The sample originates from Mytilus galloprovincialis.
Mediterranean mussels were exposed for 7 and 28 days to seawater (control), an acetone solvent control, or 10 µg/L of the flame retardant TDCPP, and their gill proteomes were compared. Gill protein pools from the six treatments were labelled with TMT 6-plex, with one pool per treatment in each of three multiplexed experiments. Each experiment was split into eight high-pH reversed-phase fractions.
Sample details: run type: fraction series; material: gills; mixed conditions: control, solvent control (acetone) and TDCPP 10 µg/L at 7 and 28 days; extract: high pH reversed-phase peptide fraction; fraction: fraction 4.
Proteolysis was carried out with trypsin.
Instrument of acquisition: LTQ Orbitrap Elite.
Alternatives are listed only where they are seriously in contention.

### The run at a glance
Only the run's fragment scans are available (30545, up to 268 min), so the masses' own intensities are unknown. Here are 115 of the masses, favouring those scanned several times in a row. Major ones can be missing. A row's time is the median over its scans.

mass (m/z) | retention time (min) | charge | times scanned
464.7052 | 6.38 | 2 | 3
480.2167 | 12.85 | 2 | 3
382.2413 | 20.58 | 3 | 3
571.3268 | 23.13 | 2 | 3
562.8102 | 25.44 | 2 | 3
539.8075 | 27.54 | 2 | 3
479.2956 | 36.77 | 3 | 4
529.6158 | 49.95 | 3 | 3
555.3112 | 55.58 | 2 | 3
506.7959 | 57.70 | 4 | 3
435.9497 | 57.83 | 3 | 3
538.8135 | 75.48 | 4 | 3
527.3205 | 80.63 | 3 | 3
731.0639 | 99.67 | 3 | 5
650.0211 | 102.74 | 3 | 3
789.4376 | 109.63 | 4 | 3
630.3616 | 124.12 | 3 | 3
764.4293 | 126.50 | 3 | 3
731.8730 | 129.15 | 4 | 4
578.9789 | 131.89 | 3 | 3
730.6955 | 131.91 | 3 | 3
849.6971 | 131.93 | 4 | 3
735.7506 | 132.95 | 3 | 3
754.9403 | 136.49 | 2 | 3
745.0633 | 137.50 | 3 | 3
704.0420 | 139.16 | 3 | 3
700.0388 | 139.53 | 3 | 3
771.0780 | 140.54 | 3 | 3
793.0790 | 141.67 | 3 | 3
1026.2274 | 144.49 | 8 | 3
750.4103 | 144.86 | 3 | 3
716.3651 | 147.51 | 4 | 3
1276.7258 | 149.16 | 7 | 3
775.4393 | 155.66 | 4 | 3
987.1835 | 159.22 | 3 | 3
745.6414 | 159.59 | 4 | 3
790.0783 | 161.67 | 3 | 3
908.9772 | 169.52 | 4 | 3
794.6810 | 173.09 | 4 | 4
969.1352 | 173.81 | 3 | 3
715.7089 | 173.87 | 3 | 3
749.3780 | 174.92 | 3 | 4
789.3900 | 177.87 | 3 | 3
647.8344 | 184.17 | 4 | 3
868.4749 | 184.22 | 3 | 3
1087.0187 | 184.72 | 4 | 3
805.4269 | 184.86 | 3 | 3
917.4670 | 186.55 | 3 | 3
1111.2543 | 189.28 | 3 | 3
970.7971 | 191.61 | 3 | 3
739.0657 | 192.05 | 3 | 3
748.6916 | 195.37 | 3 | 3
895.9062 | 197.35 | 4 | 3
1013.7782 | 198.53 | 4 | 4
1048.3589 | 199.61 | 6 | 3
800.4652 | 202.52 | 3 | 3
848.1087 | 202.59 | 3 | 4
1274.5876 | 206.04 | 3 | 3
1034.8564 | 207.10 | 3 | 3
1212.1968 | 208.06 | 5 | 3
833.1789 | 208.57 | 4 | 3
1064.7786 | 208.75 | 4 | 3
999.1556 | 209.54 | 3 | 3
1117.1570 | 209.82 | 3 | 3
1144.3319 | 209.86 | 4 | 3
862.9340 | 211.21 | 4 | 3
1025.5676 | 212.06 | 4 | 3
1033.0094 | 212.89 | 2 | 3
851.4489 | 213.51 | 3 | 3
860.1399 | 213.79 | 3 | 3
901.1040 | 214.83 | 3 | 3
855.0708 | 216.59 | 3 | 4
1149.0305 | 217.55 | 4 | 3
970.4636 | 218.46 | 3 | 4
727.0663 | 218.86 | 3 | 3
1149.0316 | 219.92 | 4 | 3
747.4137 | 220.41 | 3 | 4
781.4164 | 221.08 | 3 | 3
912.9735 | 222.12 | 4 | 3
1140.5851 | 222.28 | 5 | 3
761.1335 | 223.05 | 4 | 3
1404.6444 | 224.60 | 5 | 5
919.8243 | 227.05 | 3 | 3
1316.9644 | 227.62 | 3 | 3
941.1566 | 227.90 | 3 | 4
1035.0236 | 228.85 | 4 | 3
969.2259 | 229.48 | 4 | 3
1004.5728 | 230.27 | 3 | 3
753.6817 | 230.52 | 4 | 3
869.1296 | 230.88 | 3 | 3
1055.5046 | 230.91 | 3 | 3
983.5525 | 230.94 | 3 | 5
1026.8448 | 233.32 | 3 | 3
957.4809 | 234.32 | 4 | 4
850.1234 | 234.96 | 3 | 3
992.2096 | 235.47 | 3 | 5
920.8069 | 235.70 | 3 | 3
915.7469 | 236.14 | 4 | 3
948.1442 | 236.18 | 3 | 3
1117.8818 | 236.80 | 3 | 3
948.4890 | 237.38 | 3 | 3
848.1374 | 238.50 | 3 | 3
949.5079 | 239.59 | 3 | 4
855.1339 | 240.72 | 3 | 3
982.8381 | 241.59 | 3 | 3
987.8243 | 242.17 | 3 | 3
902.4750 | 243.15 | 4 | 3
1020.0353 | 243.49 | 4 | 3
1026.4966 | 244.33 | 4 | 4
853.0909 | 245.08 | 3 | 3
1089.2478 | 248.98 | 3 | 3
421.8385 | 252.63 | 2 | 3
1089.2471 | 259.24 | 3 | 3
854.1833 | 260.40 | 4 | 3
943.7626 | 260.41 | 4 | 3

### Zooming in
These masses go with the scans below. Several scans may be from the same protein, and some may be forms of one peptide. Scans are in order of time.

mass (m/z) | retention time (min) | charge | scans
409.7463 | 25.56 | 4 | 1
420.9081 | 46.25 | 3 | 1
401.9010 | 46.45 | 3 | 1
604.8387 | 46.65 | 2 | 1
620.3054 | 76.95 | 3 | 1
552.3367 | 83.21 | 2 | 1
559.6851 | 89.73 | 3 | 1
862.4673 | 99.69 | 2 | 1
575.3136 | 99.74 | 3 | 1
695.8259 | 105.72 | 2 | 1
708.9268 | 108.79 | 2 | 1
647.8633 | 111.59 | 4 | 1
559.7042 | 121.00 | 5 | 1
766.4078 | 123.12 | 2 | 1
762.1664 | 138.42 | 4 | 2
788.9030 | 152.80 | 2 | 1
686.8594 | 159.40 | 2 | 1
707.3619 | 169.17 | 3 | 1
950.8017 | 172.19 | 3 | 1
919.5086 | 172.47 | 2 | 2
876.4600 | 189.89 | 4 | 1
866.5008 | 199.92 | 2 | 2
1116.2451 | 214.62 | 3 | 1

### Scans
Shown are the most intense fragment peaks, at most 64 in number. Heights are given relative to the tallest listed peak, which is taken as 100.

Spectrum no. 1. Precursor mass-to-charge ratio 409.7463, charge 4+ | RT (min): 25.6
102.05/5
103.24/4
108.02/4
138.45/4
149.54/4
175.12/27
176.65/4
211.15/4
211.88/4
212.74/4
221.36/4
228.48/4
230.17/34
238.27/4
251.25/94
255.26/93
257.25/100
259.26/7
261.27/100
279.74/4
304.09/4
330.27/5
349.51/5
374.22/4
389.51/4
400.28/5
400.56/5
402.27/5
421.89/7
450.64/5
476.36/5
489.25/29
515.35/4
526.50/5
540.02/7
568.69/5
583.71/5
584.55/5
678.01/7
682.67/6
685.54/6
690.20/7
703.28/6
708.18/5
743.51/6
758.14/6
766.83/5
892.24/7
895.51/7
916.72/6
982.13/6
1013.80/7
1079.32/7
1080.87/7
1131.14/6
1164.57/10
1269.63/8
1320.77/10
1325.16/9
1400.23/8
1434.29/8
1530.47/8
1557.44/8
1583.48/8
Peak labels: 175.12 -> y1+ +R; 374.22 -> b2+ +(+229.16)-GS; 489.25 -> b3+ +D; 515.35 -> y2-NH3+; 102.05 -> E immonium; 230.17 -> whole tag
Top hit: (+229.16)-GSDK(+229.16)EEK(+229.16)R
Assignment confidence: 0.40
From: Sm protein B (MGAL_10B064385, A0A8B6BQ12), if the peptide is right

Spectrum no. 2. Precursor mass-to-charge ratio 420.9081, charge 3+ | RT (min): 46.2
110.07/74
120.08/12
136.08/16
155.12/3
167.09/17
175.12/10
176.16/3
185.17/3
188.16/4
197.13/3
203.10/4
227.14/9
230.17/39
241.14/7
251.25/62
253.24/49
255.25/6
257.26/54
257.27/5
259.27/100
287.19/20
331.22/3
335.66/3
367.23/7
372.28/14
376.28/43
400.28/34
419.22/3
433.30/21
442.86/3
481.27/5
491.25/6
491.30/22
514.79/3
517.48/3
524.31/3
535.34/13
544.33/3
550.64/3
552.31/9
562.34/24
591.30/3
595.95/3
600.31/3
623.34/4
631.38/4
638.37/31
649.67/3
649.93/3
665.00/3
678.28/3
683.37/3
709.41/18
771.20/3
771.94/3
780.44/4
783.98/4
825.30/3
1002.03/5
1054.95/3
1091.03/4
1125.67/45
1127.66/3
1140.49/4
Peak labels: 376.28 -> y1+ +K(+229.16); 491.30 -> y2+ +D; 638.37 -> y3+ +F; 709.41 -> y4+ +A; 780.44 -> y5+ +A; 287.19 -> b1+ +(+229.16)-G; 481.27 -> b2+ +H(+57.02); 241.14 -> b2++; 552.31 -> b3+ +A; 623.34 -> b4+ +A; 524.31 -> a3+; 110.07 -> H immonium; 120.08 -> F immonium; 230.17 -> whole tag
Top hit: (+229.16)-GH(+57.02)AAFDK(+229.16)
Assignment confidence: 0.90
From: Putative C1q domain containing protein MgC1q11 (MgC1q11, F0V448)

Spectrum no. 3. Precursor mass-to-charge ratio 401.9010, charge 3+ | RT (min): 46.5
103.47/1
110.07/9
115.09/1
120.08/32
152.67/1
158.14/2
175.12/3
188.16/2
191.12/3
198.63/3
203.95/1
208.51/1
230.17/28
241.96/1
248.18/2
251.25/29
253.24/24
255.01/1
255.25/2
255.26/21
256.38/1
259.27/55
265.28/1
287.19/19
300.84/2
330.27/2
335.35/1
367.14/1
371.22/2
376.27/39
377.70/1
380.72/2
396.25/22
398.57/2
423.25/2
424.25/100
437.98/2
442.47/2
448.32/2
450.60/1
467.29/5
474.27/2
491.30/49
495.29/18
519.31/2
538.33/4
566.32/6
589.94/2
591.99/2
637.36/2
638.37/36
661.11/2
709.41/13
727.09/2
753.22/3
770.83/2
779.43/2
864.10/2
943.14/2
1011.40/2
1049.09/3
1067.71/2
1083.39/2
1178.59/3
Against scan 2, this peptide measures about 57.02 Da lighter. Shared peaks include scan 2's b1+, y1+, y2+, y3+ and y4+. Shifted by that mass: scan 2's b2+ to 424.25, b3+ to 495.29, b4+ to 566.32.
Peak labels: 376.27 -> y1+ +K(+229.16); 491.30 -> y2+ +D; 638.37 -> y3+ +F; 709.41 -> y4+ +A; 287.19 -> b1+ +(+229.16)-G; 424.25 -> b2+ +H; 495.29 -> b3+ +A; 566.32 -> b4+ +A; 474.27 -> y2-NH3+; 396.25 -> a2+; 467.29 -> a3+; 538.33 -> a4+; 110.07 -> H immonium; 120.08 -> F immonium; 230.17 -> whole tag
Top hit: (+229.16)-GHAAFDK(+229.16)
Assignment confidence: 0.99
From: Putative C1q domain containing protein MgC1q11 (MgC1q11, F0V448)

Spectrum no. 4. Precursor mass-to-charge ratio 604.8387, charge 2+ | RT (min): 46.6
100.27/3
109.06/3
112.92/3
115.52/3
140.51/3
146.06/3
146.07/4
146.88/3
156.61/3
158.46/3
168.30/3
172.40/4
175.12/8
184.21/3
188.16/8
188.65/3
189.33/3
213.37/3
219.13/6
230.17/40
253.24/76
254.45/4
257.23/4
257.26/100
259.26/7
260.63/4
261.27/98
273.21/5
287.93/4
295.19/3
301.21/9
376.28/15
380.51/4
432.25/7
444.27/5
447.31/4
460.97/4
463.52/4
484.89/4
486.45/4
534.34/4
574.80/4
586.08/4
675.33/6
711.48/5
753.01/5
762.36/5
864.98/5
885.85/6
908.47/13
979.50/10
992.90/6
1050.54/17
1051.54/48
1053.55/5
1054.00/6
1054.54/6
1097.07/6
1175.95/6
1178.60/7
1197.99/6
Peak labels: 376.28 -> y1+ +K(+229.16); 447.31 -> y2+ +A; 534.34 -> y3+ +S; 908.47 -> y6+ +MEN; 301.21 -> b1+ +(+229.16)-A; 432.25 -> b2+ +M; 675.33 -> b4+ +EN; 762.36 -> b5+ +S; 273.21 -> a1+; 230.17 -> whole tag
Top hit: (+229.16)-AMENSAK(+229.16)
Assignment confidence: 0.90
From: TRIM56 (MGAL_10B060186, A0A8B6C408)

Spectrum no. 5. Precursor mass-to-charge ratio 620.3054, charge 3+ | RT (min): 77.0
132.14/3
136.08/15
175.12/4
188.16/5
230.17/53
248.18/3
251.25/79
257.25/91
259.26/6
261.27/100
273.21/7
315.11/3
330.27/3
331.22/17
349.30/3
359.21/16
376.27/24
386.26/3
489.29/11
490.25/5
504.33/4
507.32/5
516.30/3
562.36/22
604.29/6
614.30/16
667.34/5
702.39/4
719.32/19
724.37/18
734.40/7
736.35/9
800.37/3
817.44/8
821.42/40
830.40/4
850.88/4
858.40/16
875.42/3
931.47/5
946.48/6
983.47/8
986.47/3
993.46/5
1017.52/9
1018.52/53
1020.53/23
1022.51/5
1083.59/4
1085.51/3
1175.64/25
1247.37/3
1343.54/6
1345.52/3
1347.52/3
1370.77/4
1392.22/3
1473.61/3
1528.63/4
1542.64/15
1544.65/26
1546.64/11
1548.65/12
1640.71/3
Peak labels: 376.27 -> y1+ +K(+229.16); 507.32 -> y2+ +M; 667.34 -> y3+ +C(+57.02); 724.37 -> y4+ +G; 821.42 -> y5+ +P; 359.21 -> b1+ +(+229.16)-E; 490.25 -> b2+ +M; 604.29 -> b3+ +N; 719.32 -> b4+ +D; 875.42 -> b5+ +R; 858.40 -> b5-NH3+; 331.22 -> a1+; 614.30 -> p-H2O+++; 315.11 -> int(PGC(+57.02)); 136.08 -> Y immonium; 230.17 -> whole tag
Top hit: (+229.16)-EMNDRYPGC(+57.02)MK(+229.16)
Assignment confidence: 0.99
From: phosphoenolpyruvate carboxykinase (GTP) (MGAL_10B018446, A0A8B6CG53)

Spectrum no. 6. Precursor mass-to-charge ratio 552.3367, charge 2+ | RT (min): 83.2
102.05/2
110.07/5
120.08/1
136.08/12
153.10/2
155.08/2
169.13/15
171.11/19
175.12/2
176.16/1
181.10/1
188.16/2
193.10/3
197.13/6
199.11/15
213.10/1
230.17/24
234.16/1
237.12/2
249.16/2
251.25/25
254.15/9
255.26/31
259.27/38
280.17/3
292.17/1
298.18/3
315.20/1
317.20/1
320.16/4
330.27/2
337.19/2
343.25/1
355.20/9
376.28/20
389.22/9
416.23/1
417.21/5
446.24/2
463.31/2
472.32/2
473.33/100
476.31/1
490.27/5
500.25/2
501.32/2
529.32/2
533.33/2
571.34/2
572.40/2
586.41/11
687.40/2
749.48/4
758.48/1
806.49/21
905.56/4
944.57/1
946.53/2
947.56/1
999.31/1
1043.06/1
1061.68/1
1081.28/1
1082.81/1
Peak labels: 376.28 -> y1+ +K(+229.16); 473.33 -> y2+ +P; 586.41 -> y3+ +I; 749.48 -> y4+ +Y; 806.49 -> y5+ +G; 905.56 -> y6+ +V; 199.11 -> b2+ +TP; 298.18 -> b3+ +V; 355.20 -> b4+ +G; 181.10 -> b2-H2O+; 280.17 -> b3-H2O+; 337.19 -> b4-H2O+; 500.25 -> b5-H2O+; 171.11 -> a2+; 169.13 -> int(PV-CO); 197.13 -> int(PV); 254.15 -> int(PVG); 320.16 -> int(VGY); 417.21 -> int(PVGY); 136.08 -> Y immonium; 230.17 -> whole tag
Top hit: TPVGYIPK(+229.16)
Assignment confidence: 0.99
From: phosphoenolpyruvate carboxykinase (GTP) (MGAL_10B018446, A0A8B6CG53)

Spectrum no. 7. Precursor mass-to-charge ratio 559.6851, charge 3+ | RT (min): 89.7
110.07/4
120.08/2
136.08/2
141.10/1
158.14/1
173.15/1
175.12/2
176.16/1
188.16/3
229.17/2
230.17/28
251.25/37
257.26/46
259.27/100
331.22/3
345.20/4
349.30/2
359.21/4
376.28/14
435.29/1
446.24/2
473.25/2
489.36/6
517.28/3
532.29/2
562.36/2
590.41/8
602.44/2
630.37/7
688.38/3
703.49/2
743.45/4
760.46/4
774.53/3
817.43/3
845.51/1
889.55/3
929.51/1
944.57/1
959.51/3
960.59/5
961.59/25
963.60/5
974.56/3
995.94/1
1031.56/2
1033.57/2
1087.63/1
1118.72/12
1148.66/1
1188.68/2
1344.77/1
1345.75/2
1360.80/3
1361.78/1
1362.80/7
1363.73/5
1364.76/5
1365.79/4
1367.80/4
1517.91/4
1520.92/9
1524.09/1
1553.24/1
Peak labels: 376.28 -> y1+ +K(+229.16); 489.36 -> y2+ +L; 590.41 -> y3+ +T; 703.49 -> y4+ +I; 359.21 -> b1+ +(+229.16)-E; 845.51 -> b3+ +K(+229.16)E; 974.56 -> b4+ +E; 1087.63 -> b5+ +I; 1188.68 -> b6+ +T; 331.22 -> a1+; 230.17 -> whole tag
Top hit: (+229.16)-EK(+229.16)EEITLK(+229.16)
Assignment confidence: 0.99
From: Translocation protein SEC63 (MGAL_10B074798, A0A8B6FRU4)

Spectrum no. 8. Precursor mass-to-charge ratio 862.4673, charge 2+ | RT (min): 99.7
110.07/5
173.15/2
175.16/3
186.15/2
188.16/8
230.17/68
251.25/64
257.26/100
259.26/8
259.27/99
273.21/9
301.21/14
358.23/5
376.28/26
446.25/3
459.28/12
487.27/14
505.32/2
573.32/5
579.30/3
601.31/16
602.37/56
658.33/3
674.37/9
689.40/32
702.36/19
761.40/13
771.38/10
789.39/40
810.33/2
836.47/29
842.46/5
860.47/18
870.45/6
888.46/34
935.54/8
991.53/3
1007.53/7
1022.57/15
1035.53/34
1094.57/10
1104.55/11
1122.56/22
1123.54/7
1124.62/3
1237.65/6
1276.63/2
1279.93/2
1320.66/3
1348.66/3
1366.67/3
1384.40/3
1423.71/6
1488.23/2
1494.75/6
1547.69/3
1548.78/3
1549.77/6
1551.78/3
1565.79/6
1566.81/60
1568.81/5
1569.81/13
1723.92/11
Peak labels: 376.28 -> y1+ +K(+229.16); 505.32 -> y2+ +E; 602.37 -> y3+ +P; 689.40 -> y4+ +S; 836.47 -> y5+ +F; 935.54 -> y6+ +V; 1022.57 -> y7+ +S; 1237.65 -> y9+ +NT; 301.21 -> b1+ +(+229.16)-A; 358.23 -> b2+ +G; 487.27 -> b3+ +E; 601.31 -> b4+ +N; 702.36 -> b5+ +T; 789.39 -> b6+ +S; 888.46 -> b7+ +V; 1035.53 -> b8+ +F; 1122.56 -> b9+ +S; 1348.66 -> b11+ +PE; 771.38 -> b6-H2O+; 870.45 -> b7-H2O+; 1104.55 -> b9-H2O+; 273.21 -> a1+; 459.28 -> a3+; 573.32 -> a4+; 674.37 -> a5+; 761.40 -> a6+; 860.47 -> a7+; 1007.53 -> a8+; 1094.57 -> a9+; 1320.66 -> a11+; 1723.92 -> p+; 230.17 -> whole tag
Top hit: (+229.16)-AGENTSVFSPEK(+229.16)
Assignment confidence: 0.99
From: phosphoenolpyruvate carboxykinase (GTP) (MGAL_10B018446, A0A8B6CG53)

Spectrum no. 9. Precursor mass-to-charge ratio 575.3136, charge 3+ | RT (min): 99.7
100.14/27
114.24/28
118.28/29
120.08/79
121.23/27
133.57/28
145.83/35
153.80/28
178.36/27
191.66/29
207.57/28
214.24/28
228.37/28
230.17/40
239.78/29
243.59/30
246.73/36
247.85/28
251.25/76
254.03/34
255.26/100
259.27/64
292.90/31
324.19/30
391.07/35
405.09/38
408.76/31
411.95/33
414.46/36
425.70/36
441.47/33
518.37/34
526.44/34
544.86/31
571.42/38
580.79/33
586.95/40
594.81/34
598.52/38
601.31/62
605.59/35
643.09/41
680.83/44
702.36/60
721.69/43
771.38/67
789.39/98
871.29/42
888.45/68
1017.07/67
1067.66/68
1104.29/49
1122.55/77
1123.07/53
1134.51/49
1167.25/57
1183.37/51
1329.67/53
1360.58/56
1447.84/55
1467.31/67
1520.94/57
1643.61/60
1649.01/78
The same neutral mass as scan 8, in a different charge state and at about the same time. The peaks in common include scan 8's b4+, b5+, b6+, b7+ and b9+.
Peak labels: 601.31 -> b4+; 702.36 -> b5+ +T; 789.39 -> b6+ +S; 888.45 -> b7+ +V; 1122.55 -> b9+ +FS; 771.38 -> b6-H2O+; 120.08 -> F immonium; 230.17 -> whole tag
Top hit: (+229.16)-AGENTSVFSPEK(+229.16)
Assignment confidence: 0.90
From: phosphoenolpyruvate carboxykinase (GTP) (MGAL_10B018446, A0A8B6CG53)

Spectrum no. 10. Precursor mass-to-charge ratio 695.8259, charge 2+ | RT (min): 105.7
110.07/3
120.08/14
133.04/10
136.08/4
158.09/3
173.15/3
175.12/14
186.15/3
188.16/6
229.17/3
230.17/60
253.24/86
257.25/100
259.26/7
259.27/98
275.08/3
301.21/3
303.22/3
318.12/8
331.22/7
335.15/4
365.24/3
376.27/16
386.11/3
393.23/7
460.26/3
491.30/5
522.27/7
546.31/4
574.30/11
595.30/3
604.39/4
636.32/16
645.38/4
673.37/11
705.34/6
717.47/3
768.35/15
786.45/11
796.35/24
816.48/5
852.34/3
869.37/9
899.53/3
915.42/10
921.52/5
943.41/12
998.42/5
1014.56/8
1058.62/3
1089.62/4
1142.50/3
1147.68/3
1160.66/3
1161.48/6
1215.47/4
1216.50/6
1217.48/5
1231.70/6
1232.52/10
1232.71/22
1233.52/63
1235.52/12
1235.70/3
Peak labels: 175.12 -> y1+ +R; 335.15 -> y2+ +C(+57.02); 595.30 -> y4+ +FL; 869.37 -> y6+ +NC(+57.02); 998.42 -> y7+ +E; 393.23 -> b1+ +(+229.16)-Y; 522.27 -> b2+ +E; 636.32 -> b3+ +N; 796.35 -> b4+ +C(+57.02); 943.41 -> b5+ +F; 158.09 -> y1-NH3+; 318.12 -> y2-NH3+; 852.34 -> y6-NH3+; 365.24 -> a1+; 768.35 -> a4+; 915.42 -> a5+; 120.08 -> F immonium; 133.04 -> C(cam) immonium; 136.08 -> Y immonium; 230.17 -> whole tag
Top hit: (+229.16)-YENC(+57.02)FLC(+57.02)R
Assignment confidence: 0.99
From: phosphoenolpyruvate carboxykinase (GTP) (MGAL_10B018446, A0A8B6CG53)

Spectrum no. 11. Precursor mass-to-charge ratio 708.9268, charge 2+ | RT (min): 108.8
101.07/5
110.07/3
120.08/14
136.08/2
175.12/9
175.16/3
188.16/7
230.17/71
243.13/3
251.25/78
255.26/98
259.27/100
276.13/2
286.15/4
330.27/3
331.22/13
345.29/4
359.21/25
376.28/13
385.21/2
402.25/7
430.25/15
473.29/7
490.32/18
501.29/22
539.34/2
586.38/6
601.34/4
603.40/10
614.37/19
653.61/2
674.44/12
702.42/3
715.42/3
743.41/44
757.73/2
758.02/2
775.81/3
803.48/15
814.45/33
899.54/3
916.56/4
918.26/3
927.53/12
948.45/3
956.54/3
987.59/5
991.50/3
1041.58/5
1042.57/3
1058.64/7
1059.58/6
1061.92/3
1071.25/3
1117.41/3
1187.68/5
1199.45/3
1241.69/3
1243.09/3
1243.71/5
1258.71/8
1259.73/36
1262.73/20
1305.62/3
Peak labels: 376.28 -> y1+ +K(+229.16); 490.32 -> y2+ +N; 603.40 -> y3+ +I; 674.44 -> y4+ +A; 803.48 -> y5+ +E; 916.56 -> y6+ +L; 987.59 -> y7+ +A; 1058.64 -> y8+ +A; 359.21 -> b1+ +(+229.16)-E; 430.25 -> b2+ +A; 501.29 -> b3+ +A; 614.37 -> b4+ +L; 743.41 -> b5+ +E; 814.45 -> b6+ +A; 927.53 -> b7+ +I; 1041.58 -> b8+ +N; 586.38 -> y3-NH3+; 899.54 -> y6-NH3+; 331.22 -> a1+; 402.25 -> a2+; 473.29 -> a3+; 715.42 -> a5+; 385.21 -> int(AALE); 230.17 -> whole tag
Top hit: (+229.16)-EAALEAINK(+229.16)
Assignment confidence: 0.99
From: Allograft inflammatory factor-1 (A0A0C5PIV4)

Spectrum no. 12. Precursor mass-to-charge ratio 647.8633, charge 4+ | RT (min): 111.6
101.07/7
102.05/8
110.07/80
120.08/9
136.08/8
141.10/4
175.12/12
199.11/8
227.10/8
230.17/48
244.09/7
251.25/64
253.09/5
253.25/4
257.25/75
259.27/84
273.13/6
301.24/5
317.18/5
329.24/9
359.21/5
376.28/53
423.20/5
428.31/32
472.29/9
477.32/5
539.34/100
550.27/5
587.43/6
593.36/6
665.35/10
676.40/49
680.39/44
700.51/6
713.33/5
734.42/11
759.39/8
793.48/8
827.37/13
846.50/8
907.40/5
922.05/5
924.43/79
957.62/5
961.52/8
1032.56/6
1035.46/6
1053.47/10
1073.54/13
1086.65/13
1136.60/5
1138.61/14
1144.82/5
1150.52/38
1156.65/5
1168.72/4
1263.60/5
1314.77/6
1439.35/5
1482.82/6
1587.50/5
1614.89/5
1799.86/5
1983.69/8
Peak labels: 376.28 -> y1+ +K(+229.16); 539.34 -> y2+ +Y; 676.40 -> y3+ +H; 846.50 -> y5+ +GL; 961.52 -> y6+ +D; 1032.56 -> y7+ +A; 587.43 -> b1+ +(+229.16)-K(+229.16); 700.51 -> b2+ +L; 957.62 -> b4+ +QE; 1086.65 -> b5+ +E; 593.36 -> b6++ +V; 244.09 -> int(ADG); 423.20 -> int(DGLH); 101.07 -> Q immonium; 102.05 -> E immonium; 110.07 -> H immonium; 136.08 -> Y immonium; 230.17 -> whole tag
Top hit: (+229.16)-K(+229.16)LQEEVQNEADGLHYK(+229.16)
Assignment confidence: 0.99
From: Protein kinase domain-containing protein (MGAL_10B041998, A0A8B6DPF9)

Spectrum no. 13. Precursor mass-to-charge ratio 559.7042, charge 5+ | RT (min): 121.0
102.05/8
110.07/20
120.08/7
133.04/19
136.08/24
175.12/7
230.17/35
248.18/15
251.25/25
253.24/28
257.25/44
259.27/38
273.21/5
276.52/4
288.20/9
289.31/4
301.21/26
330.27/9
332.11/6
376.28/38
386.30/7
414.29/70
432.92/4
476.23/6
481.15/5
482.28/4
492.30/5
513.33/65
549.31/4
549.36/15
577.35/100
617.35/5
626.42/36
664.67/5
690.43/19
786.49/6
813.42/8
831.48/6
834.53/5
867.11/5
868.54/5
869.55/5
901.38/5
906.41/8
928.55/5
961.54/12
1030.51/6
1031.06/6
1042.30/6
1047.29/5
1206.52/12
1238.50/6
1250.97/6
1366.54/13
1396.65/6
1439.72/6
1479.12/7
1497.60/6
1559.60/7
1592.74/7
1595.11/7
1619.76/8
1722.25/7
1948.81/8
Peak labels: 376.28 -> y1+ +K(+229.16); 513.33 -> y2+ +H; 626.42 -> y3+ +I; 868.54 -> y5+ +EI; 301.21 -> b1+ +(+229.16)-A; 414.29 -> b2+ +L; 577.35 -> b3+ +Y; 690.43 -> b4+ +I; 273.21 -> a1+; 386.30 -> a2+; 549.36 -> a3+; 332.11 -> int(ESD); 102.05 -> E immonium; 110.07 -> H immonium; 133.04 -> C(cam) immonium; 136.08 -> Y immonium; 230.17 -> whole tag
Top hit: (+229.16)-ALYIC(+57.02)DGSK(+229.16)EESDEIIHK(+229.16)
Assignment confidence: 0.90
From: phosphoenolpyruvate carboxykinase (GTP) (MGAL_10B018446, A0A8B6CG53)

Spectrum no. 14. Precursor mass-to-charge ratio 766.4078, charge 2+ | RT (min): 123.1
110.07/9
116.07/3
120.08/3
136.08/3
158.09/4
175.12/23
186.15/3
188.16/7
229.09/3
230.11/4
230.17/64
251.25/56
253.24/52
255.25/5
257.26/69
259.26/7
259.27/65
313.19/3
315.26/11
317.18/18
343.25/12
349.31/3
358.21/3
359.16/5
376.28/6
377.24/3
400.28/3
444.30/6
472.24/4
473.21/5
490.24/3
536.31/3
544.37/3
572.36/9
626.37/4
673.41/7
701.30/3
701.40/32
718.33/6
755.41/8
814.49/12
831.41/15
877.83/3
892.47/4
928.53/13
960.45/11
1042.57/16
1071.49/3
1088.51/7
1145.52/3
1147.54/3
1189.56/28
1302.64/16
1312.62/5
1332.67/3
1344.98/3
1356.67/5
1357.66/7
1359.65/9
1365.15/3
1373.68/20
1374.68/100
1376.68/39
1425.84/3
Peak labels: 175.12 -> y1+ +R; 490.24 -> y3+ +WE; 718.33 -> y5+ +NN; 831.41 -> y6+ +I; 960.45 -> y7+ +E; 1088.51 -> y8+ +Q; 1189.56 -> y9+ +T; 343.25 -> b1+ +(+229.16)-L; 444.30 -> b2+ +T; 572.36 -> b3+ +Q; 701.40 -> b4+ +E; 814.49 -> b5+ +I; 928.53 -> b6+ +N; 1042.57 -> b7+ +N; 158.09 -> y1-NH3+; 473.21 -> y3-NH3+; 701.30 -> y5-NH3+; 1071.49 -> y8-NH3+; 315.26 -> a1+; 544.37 -> a3+; 673.41 -> a4+; 359.16 -> int(TQE); 472.24 -> int(TQEI); 230.17 -> whole tag
Top hit: (+229.16)-LTQEINNWER
Assignment confidence: 0.99
From: Protein kinase domain-containing protein (MGAL_10B041998, A0A8B6DPF9)

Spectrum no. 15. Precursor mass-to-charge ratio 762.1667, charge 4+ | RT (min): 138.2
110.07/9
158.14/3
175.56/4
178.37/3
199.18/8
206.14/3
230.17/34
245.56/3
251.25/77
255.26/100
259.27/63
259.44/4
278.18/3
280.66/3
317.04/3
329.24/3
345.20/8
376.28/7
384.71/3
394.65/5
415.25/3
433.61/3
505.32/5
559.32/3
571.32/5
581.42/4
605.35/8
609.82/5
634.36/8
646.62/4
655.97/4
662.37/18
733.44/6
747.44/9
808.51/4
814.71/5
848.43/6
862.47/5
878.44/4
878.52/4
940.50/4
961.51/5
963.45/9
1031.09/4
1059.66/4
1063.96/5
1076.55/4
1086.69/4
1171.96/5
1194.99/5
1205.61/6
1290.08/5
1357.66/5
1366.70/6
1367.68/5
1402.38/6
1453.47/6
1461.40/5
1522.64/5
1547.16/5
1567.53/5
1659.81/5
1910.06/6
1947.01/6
Peak labels: 376.28 -> y1+ +K(+229.16); 505.32 -> y2+ +E; 634.36 -> y3+ +E; 747.44 -> y4+ +I; 862.47 -> y5+ +D; 1076.55 -> y7+ +VD; 1205.61 -> y8+ +E; 345.20 -> b1+ +(+229.16)-D; 605.35 -> b3+ +FL; 848.43 -> b5+ +QD; 963.45 -> b6+ +D; 230.17 -> whole tag
Top hit: (+229.16)-DFLQDDK(+229.16)YK(+229.16)EVDDIEEK(+229.16)
Assignment confidence: 0.90
From: Allograft inflammatory factor-1 (A0A0C5PIV4)

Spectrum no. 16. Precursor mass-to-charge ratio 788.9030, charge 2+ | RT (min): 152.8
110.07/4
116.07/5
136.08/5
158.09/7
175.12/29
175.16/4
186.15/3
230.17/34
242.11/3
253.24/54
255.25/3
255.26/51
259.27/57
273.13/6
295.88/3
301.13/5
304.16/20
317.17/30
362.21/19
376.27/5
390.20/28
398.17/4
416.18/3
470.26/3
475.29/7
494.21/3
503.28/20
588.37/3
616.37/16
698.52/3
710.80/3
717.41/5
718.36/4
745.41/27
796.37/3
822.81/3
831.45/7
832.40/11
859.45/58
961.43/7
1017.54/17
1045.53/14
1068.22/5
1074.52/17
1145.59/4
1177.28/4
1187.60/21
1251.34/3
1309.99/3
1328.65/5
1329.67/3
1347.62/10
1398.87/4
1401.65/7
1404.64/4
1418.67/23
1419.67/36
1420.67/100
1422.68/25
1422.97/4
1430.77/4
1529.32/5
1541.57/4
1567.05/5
Peak labels: 175.12 -> y1+ +R; 304.16 -> y2+ +E; 718.36 -> y5+ +WVE; 832.40 -> y6+ +N; 961.43 -> y7+ +E; 1074.52 -> y8+ +L; 1187.60 -> y9+ +L; 390.20 -> b1+ +(+229.16)-C(+57.02); 503.28 -> b2+ +L; 616.37 -> b3+ +L; 745.41 -> b4+ +E; 859.45 -> b5+ +N; 1045.53 -> b6+ +W; 158.09 -> y1-NH3+; 416.18 -> y3-NH3+; 362.21 -> a1+; 475.29 -> a2+; 588.37 -> a3+; 717.41 -> a4+; 831.45 -> a5+; 1017.54 -> a6+; 470.26 -> int(LLEN); 230.17 -> whole tag
Top hit: (+229.16)-C(+57.02)LLENWVEER
Assignment confidence: 0.99
From: Sperm-associated antigen 8 (MGAL_10B089814, A0A8B6HUQ2)

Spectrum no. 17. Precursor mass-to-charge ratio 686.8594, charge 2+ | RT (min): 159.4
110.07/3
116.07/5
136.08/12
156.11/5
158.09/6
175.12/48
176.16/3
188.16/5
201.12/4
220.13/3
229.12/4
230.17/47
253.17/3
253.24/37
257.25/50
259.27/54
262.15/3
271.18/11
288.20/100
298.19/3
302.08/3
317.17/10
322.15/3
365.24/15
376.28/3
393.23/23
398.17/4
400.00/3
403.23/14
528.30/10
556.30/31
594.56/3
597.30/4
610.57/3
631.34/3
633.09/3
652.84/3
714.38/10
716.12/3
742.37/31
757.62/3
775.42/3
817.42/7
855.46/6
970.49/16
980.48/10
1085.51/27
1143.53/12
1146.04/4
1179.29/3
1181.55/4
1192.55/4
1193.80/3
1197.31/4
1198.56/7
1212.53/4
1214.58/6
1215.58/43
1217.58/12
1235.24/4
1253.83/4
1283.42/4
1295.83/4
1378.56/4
Peak labels: 175.12 -> y1+ +R; 288.20 -> y2+ +I; 403.23 -> y3+ +D; 631.34 -> y5+ +LD; 817.42 -> y6+ +W; 980.48 -> y7+ +Y; 393.23 -> b1+ +(+229.16)-Y; 556.30 -> b2+ +Y; 742.37 -> b3+ +W; 855.46 -> b4+ +L; 970.49 -> b5+ +D; 1085.51 -> b6+ +D; 158.09 -> y1-NH3+; 271.18 -> y2-NH3+; 365.24 -> a1+; 528.30 -> a2+; 714.38 -> a3+; 201.12 -> int(LD-CO); 229.12 -> int(LD); 136.08 -> Y immonium; 230.17 -> whole tag
Top hit: (+229.16)-YYWLDDIR
Assignment confidence: 0.99
From: phosphoenolpyruvate carboxykinase (GTP) (MGAL_10B018446, A0A8B6CG53)

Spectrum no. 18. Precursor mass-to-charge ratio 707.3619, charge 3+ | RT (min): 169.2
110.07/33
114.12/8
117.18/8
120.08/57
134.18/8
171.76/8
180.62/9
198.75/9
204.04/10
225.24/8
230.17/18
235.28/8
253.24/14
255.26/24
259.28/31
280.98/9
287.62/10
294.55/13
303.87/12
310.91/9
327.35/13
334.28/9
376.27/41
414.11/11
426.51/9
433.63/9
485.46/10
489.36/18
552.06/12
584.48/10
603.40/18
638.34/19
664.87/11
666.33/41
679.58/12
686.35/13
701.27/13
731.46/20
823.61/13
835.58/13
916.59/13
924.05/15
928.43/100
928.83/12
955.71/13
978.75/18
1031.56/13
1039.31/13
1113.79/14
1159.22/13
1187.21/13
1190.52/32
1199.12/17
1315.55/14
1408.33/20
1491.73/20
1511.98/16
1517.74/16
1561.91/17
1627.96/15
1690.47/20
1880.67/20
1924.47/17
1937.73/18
Peak labels: 376.27 -> y1+ +K(+229.16); 489.36 -> y2+ +I; 603.40 -> y3+ +N; 731.46 -> y4+ +Q; 666.33 -> b4+; 928.43 -> b6+ +FD; 1190.52 -> b8+ +FD; 638.34 -> a4+; 120.08 -> F immonium; 230.17 -> whole tag
Top hit: (+229.16)-SDSFFDFDQAQNIK(+229.16)
Assignment confidence: 0.99
From: Translocation protein SEC63 (MGAL_10B074798, A0A8B6FRU4)

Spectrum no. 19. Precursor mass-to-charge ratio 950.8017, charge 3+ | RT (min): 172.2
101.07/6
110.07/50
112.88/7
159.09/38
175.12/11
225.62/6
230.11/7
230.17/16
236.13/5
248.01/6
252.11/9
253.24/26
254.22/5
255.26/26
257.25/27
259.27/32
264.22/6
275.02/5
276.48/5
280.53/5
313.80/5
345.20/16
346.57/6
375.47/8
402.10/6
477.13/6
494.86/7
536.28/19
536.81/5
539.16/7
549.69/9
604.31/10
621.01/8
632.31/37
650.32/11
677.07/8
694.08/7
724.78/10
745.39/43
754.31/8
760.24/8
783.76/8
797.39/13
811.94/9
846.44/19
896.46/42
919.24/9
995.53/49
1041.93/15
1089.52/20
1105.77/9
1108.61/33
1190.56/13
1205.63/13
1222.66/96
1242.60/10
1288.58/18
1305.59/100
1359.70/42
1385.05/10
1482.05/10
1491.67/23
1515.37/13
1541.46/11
Peak labels: 175.12 -> y1+ +R; 536.28 -> y4+ +PYT; 650.32 -> y5+ +N; 797.39 -> y6+ +F; 896.46 -> y7+ +V; 995.53 -> y8+ +V; 1108.61 -> y9+ +I; 1222.66 -> y10+ +N; 1359.70 -> y11+ +H; 345.20 -> b1+ +(+229.16)-D; 632.31 -> b4+ +TGE; 745.39 -> b5+ +I; 846.44 -> b6+ +T; 1089.52 -> b8+ +QD; 1305.59 -> b10+ +TD; 1491.67 -> b11+ +W; 1205.63 -> y10-NH3+; 1288.58 -> b10-NH3+; 604.31 -> a4+; 230.11 -> int(TQ); 252.11 -> int(HN); 101.07 -> Q immonium; 110.07 -> H immonium; 159.09 -> W immonium; 230.17 -> whole tag
Top hit: (+229.16)-DTGEITQDTDWHNIVVFNPYTR
Assignment confidence: 0.99
From: Single-stranded DNA-binding protein (MGAL_10B085049, A0A8B6HJ84)

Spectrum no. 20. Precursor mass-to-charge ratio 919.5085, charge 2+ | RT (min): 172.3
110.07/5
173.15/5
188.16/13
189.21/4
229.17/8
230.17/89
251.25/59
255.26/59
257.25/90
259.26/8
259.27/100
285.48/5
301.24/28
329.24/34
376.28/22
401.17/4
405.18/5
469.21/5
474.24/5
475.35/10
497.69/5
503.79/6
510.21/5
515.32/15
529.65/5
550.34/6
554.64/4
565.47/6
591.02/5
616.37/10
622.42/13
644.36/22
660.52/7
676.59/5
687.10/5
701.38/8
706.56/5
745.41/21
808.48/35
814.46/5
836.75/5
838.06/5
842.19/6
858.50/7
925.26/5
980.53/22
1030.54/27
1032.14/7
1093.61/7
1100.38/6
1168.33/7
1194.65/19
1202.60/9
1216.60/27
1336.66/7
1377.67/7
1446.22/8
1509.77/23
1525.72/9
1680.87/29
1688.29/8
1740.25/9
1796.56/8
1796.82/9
Peak labels: 376.28 -> y1+ +K(+229.16); 475.35 -> y2+ +V; 622.42 -> y3+ +F; 808.48 -> y5+ +GE; 980.53 -> y7+ +GD; 1093.61 -> y8+ +L; 1194.65 -> y9+ +T; 1509.77 -> y11+ +WE; 329.24 -> b1+ +(+229.16)-V; 515.32 -> b2+ +W; 644.36 -> b3+ +E; 745.41 -> b4+ +T; 858.50 -> b5+ +L; 1030.54 -> b7+ +GD; 1216.60 -> b9+ +GE; 301.24 -> a1+; 616.37 -> a3+; 230.17 -> whole tag
Top hit: (+229.16)-VWETLGDGEFVK(+229.16)
Assignment confidence: 0.99
From: phosphoenolpyruvate carboxykinase (GTP) (MGAL_10B018446, A0A8B6CG53)

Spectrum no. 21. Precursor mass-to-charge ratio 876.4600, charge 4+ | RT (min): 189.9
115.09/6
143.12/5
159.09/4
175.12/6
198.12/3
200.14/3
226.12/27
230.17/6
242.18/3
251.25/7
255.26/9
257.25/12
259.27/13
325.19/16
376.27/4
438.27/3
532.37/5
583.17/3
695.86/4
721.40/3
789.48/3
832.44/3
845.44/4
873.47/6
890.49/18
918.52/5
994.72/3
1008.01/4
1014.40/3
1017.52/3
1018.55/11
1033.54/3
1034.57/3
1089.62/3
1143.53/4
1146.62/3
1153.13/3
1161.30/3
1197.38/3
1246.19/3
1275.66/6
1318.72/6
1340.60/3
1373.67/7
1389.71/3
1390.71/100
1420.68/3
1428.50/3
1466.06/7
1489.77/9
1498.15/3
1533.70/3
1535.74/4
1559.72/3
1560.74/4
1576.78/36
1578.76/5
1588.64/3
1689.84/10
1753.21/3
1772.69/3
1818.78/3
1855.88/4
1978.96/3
Peak labels: 175.12 -> y1+ +R; 532.37 -> y2+ +K(+229.16); 789.48 -> y4+ +QE; 918.52 -> y5+ +E; 1033.54 -> y6+ +D; 1146.62 -> y7+ +L; 1275.66 -> y8+ +E; 1576.78 -> y10+ +WD; 1689.84 -> y11+ +I; 845.44 -> y11++; 890.49 -> b5+; 1018.55 -> b6+ +Q; 1390.71 -> b10+; 695.86 -> b10++; 1489.77 -> b11+ +V; 1420.68 -> y22-NH3++; 873.47 -> b5-NH3+; 1373.67 -> b10-NH3+; 198.12 -> int(PQ-CO); 226.12 -> int(PQ); 325.19 -> int(VPQ); 438.27 -> int(PQVI); 159.09 -> W immonium; 230.17 -> whole tag
Top hit: (+229.16)-RFLEDQVGTDVPQVIWDELDEQEK(+229.16)R
Assignment confidence: 0.98
From: phosphoenolpyruvate carboxykinase (GTP) (MGAL_10B018446, A0A8B6CG53)

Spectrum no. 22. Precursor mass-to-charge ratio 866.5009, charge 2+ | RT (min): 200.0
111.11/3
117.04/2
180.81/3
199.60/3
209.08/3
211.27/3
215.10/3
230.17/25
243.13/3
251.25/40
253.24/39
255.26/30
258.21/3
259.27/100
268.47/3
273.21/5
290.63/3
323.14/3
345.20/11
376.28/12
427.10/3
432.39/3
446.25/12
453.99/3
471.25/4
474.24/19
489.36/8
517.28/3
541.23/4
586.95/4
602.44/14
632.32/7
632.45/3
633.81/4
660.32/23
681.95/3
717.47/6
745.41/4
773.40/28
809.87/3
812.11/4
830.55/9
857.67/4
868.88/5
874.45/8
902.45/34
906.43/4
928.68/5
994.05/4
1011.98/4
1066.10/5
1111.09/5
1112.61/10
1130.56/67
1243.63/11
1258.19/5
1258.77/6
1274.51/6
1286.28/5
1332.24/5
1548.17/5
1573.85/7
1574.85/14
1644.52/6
Peak labels: 376.28 -> y1+ +K(+229.16); 489.36 -> y2+ +I; 602.44 -> y3+ +L; 717.47 -> y4+ +D; 830.55 -> y5+ +L; 1258.77 -> y8+ +WLE; 345.20 -> b1+ +(+229.16)-D; 474.24 -> b2+ +E; 660.32 -> b3+ +W; 773.40 -> b4+ +L; 902.45 -> b5+ +E; 1130.56 -> b7+ +LD; 1243.63 -> b8+ +L; 446.25 -> a2+; 632.32 -> a3+; 745.41 -> a4+; 874.45 -> a5+; 471.25 -> int(LELD); 230.17 -> whole tag
Top hit: (+229.16)-DEWLELDLIK(+229.16)
Assignment confidence: 0.99
From: Putative C1q domain containing protein MgC1q11 (MgC1q11, F0V448)

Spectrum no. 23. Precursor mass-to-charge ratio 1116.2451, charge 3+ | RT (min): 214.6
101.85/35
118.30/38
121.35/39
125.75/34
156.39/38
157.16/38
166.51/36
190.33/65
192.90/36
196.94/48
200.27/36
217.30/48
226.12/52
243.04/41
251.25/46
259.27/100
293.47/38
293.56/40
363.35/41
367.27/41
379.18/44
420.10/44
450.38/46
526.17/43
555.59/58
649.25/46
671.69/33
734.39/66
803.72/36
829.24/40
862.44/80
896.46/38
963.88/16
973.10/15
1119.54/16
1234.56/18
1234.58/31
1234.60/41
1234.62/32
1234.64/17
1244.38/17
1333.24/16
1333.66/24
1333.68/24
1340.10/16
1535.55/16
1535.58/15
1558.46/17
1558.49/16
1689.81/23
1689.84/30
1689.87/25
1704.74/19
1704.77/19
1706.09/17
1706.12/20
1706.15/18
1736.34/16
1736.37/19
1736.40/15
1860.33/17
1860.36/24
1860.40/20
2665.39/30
Compared with scan 21, the neutral mass is about 156.10 Da lighter. The peaks in common include scan 21's y11+. Shifted by that mass: that scan's b5+ to 734.39 (b4+ here), b6+ to 862.44 (b5+ here), b10+ to 1234.62 (b9+ here), b11+ to 1333.68 (b10+ here).
Peak labels: 1689.87 -> y11+; 734.39 -> b4+; 862.44 -> b5+ +Q; 1234.62 -> b9+; 1333.68 -> b10+ +V; 1234.64 -> y19-NH3++
Top hit: (+229.16)-FLEDQVGTDVPQVIWDELDEQEK(+229.16)R
Assignment confidence: 0.60
From: phosphoenolpyruvate carboxykinase (GTP) (MGAL_10B018446, A0A8B6CG53), if the peptide is right

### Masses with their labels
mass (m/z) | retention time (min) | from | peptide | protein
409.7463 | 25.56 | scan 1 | (+229.16)-GSDK(+229.16)EEK(+229.16)R (only a guess) | Sm protein B (A0A8B6BQ12), if the peptide is right
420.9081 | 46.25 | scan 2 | (+229.16)-GH(+57.02)AAFDK(+229.16) | MgC1q11
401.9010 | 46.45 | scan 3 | (+229.16)-GHAAFDK(+229.16) | MgC1q11
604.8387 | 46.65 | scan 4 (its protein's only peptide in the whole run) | (+229.16)-AMENSAK(+229.16) | TRIM56 (A0A8B6C408) (rests on one peptide)
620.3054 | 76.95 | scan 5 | (+229.16)-EMNDRYPGC(+57.02)MK(+229.16) | phosphoenolpyruvate carboxykinase (GTP) (A0A8B6CG53)
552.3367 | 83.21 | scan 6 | TPVGYIPK(+229.16) | phosphoenolpyruvate carboxykinase (GTP) (A0A8B6CG53)
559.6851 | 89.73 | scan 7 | (+229.16)-EK(+229.16)EEITLK(+229.16) | Translocation protein SEC63 (A0A8B6FRU4)
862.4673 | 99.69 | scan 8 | (+229.16)-AGENTSVFSPEK(+229.16) | phosphoenolpyruvate carboxykinase (GTP) (A0A8B6CG53)
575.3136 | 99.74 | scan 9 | (+229.16)-AGENTSVFSPEK(+229.16) | phosphoenolpyruvate carboxykinase (GTP) (A0A8B6CG53)
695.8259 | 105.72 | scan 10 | (+229.16)-YENC(+57.02)FLC(+57.02)R | phosphoenolpyruvate carboxykinase (GTP) (A0A8B6CG53)
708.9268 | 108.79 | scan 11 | (+229.16)-EAALEAINK(+229.16) | Allograft inflammatory factor-1 (A0A0C5PIV4)
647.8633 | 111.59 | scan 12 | (+229.16)-K(+229.16)LQEEVQNEADGLHYK(+229.16) | Protein kinase domain-containing protein (A0A8B6DPF9)
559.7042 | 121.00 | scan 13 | (+229.16)-ALYIC(+57.02)DGSK(+229.16)EESDEIIHK(+229.16) | phosphoenolpyruvate carboxykinase (GTP) (A0A8B6CG53)
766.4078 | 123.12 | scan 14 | (+229.16)-LTQEINNWER | Protein kinase domain-containing protein (A0A8B6DPF9)
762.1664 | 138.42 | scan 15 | (+229.16)-DFLQDDK(+229.16)YK(+229.16)EVDDIEEK(+229.16) | Allograft inflammatory factor-1 (A0A0C5PIV4)
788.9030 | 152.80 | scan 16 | (+229.16)-C(+57.02)LLENWVEER | Sperm-associated antigen 8 (A0A8B6HUQ2)
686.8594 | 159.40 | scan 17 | (+229.16)-YYWLDDIR | phosphoenolpyruvate carboxykinase (GTP) (A0A8B6CG53)
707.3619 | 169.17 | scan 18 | (+229.16)-SDSFFDFDQAQNIK(+229.16) | Translocation protein SEC63 (A0A8B6FRU4)
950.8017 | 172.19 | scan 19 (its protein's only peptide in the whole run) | (+229.16)-DTGEITQDTDWHNIVVFNPYTR | Single-stranded DNA-binding protein (A0A8B6HJ84) (rests on one peptide)
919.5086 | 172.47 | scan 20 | (+229.16)-VWETLGDGEFVK(+229.16) | phosphoenolpyruvate carboxykinase (GTP) (A0A8B6CG53)
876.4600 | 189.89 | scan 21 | (+229.16)-RFLEDQVGTDVPQVIWDELDEQEK(+229.16)R | phosphoenolpyruvate carboxykinase (GTP) (A0A8B6CG53)
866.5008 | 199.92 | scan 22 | (+229.16)-DEWLELDLIK(+229.16) | MgC1q11
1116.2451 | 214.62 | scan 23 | (+229.16)-FLEDQVGTDVPQVIWDELDEQEK(+229.16)R (uncertain) | phosphoenolpyruvate carboxykinase (GTP) (A0A8B6CG53), if the peptide is right

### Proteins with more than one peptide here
- Scans 2, 3 and 22: 2 peptides of Putative C1q domain containing protein MgC1q11 (MgC1q11, F0V448). These scans cover residues 114-123 and 131-137 of its 179 residues.
- Scans 5, 6, 8, 9, 10, 13, 17, 20 and 21: 8 peptides of phosphoenolpyruvate carboxykinase (GTP) (MGAL_10B018446, A0A8B6CG53). These scans cover residues 6-17, 63-80, 93-100, 147-157, 202-213, 576-583, 606-613 and 617-641 of its 646 residues. Scan 23 may belong here too.
- Scans 7 and 18: 2 peptides of Translocation protein SEC63 (MGAL_10B074798, A0A8B6FRU4). These scans cover residues 699-706 and 724-737 of its 778 residues.
- Scans 11 and 15: 2 peptides of Allograft inflammatory factor-1 (A0A0C5PIV4). These scans cover residues 26-51 of its 152 residues.
- Scans 12 and 14: 2 peptides of Protein kinase domain-containing protein (MGAL_10B041998, A0A8B6DPF9). These scans cover residues 431-446 and 490-499 of its 1327 residues.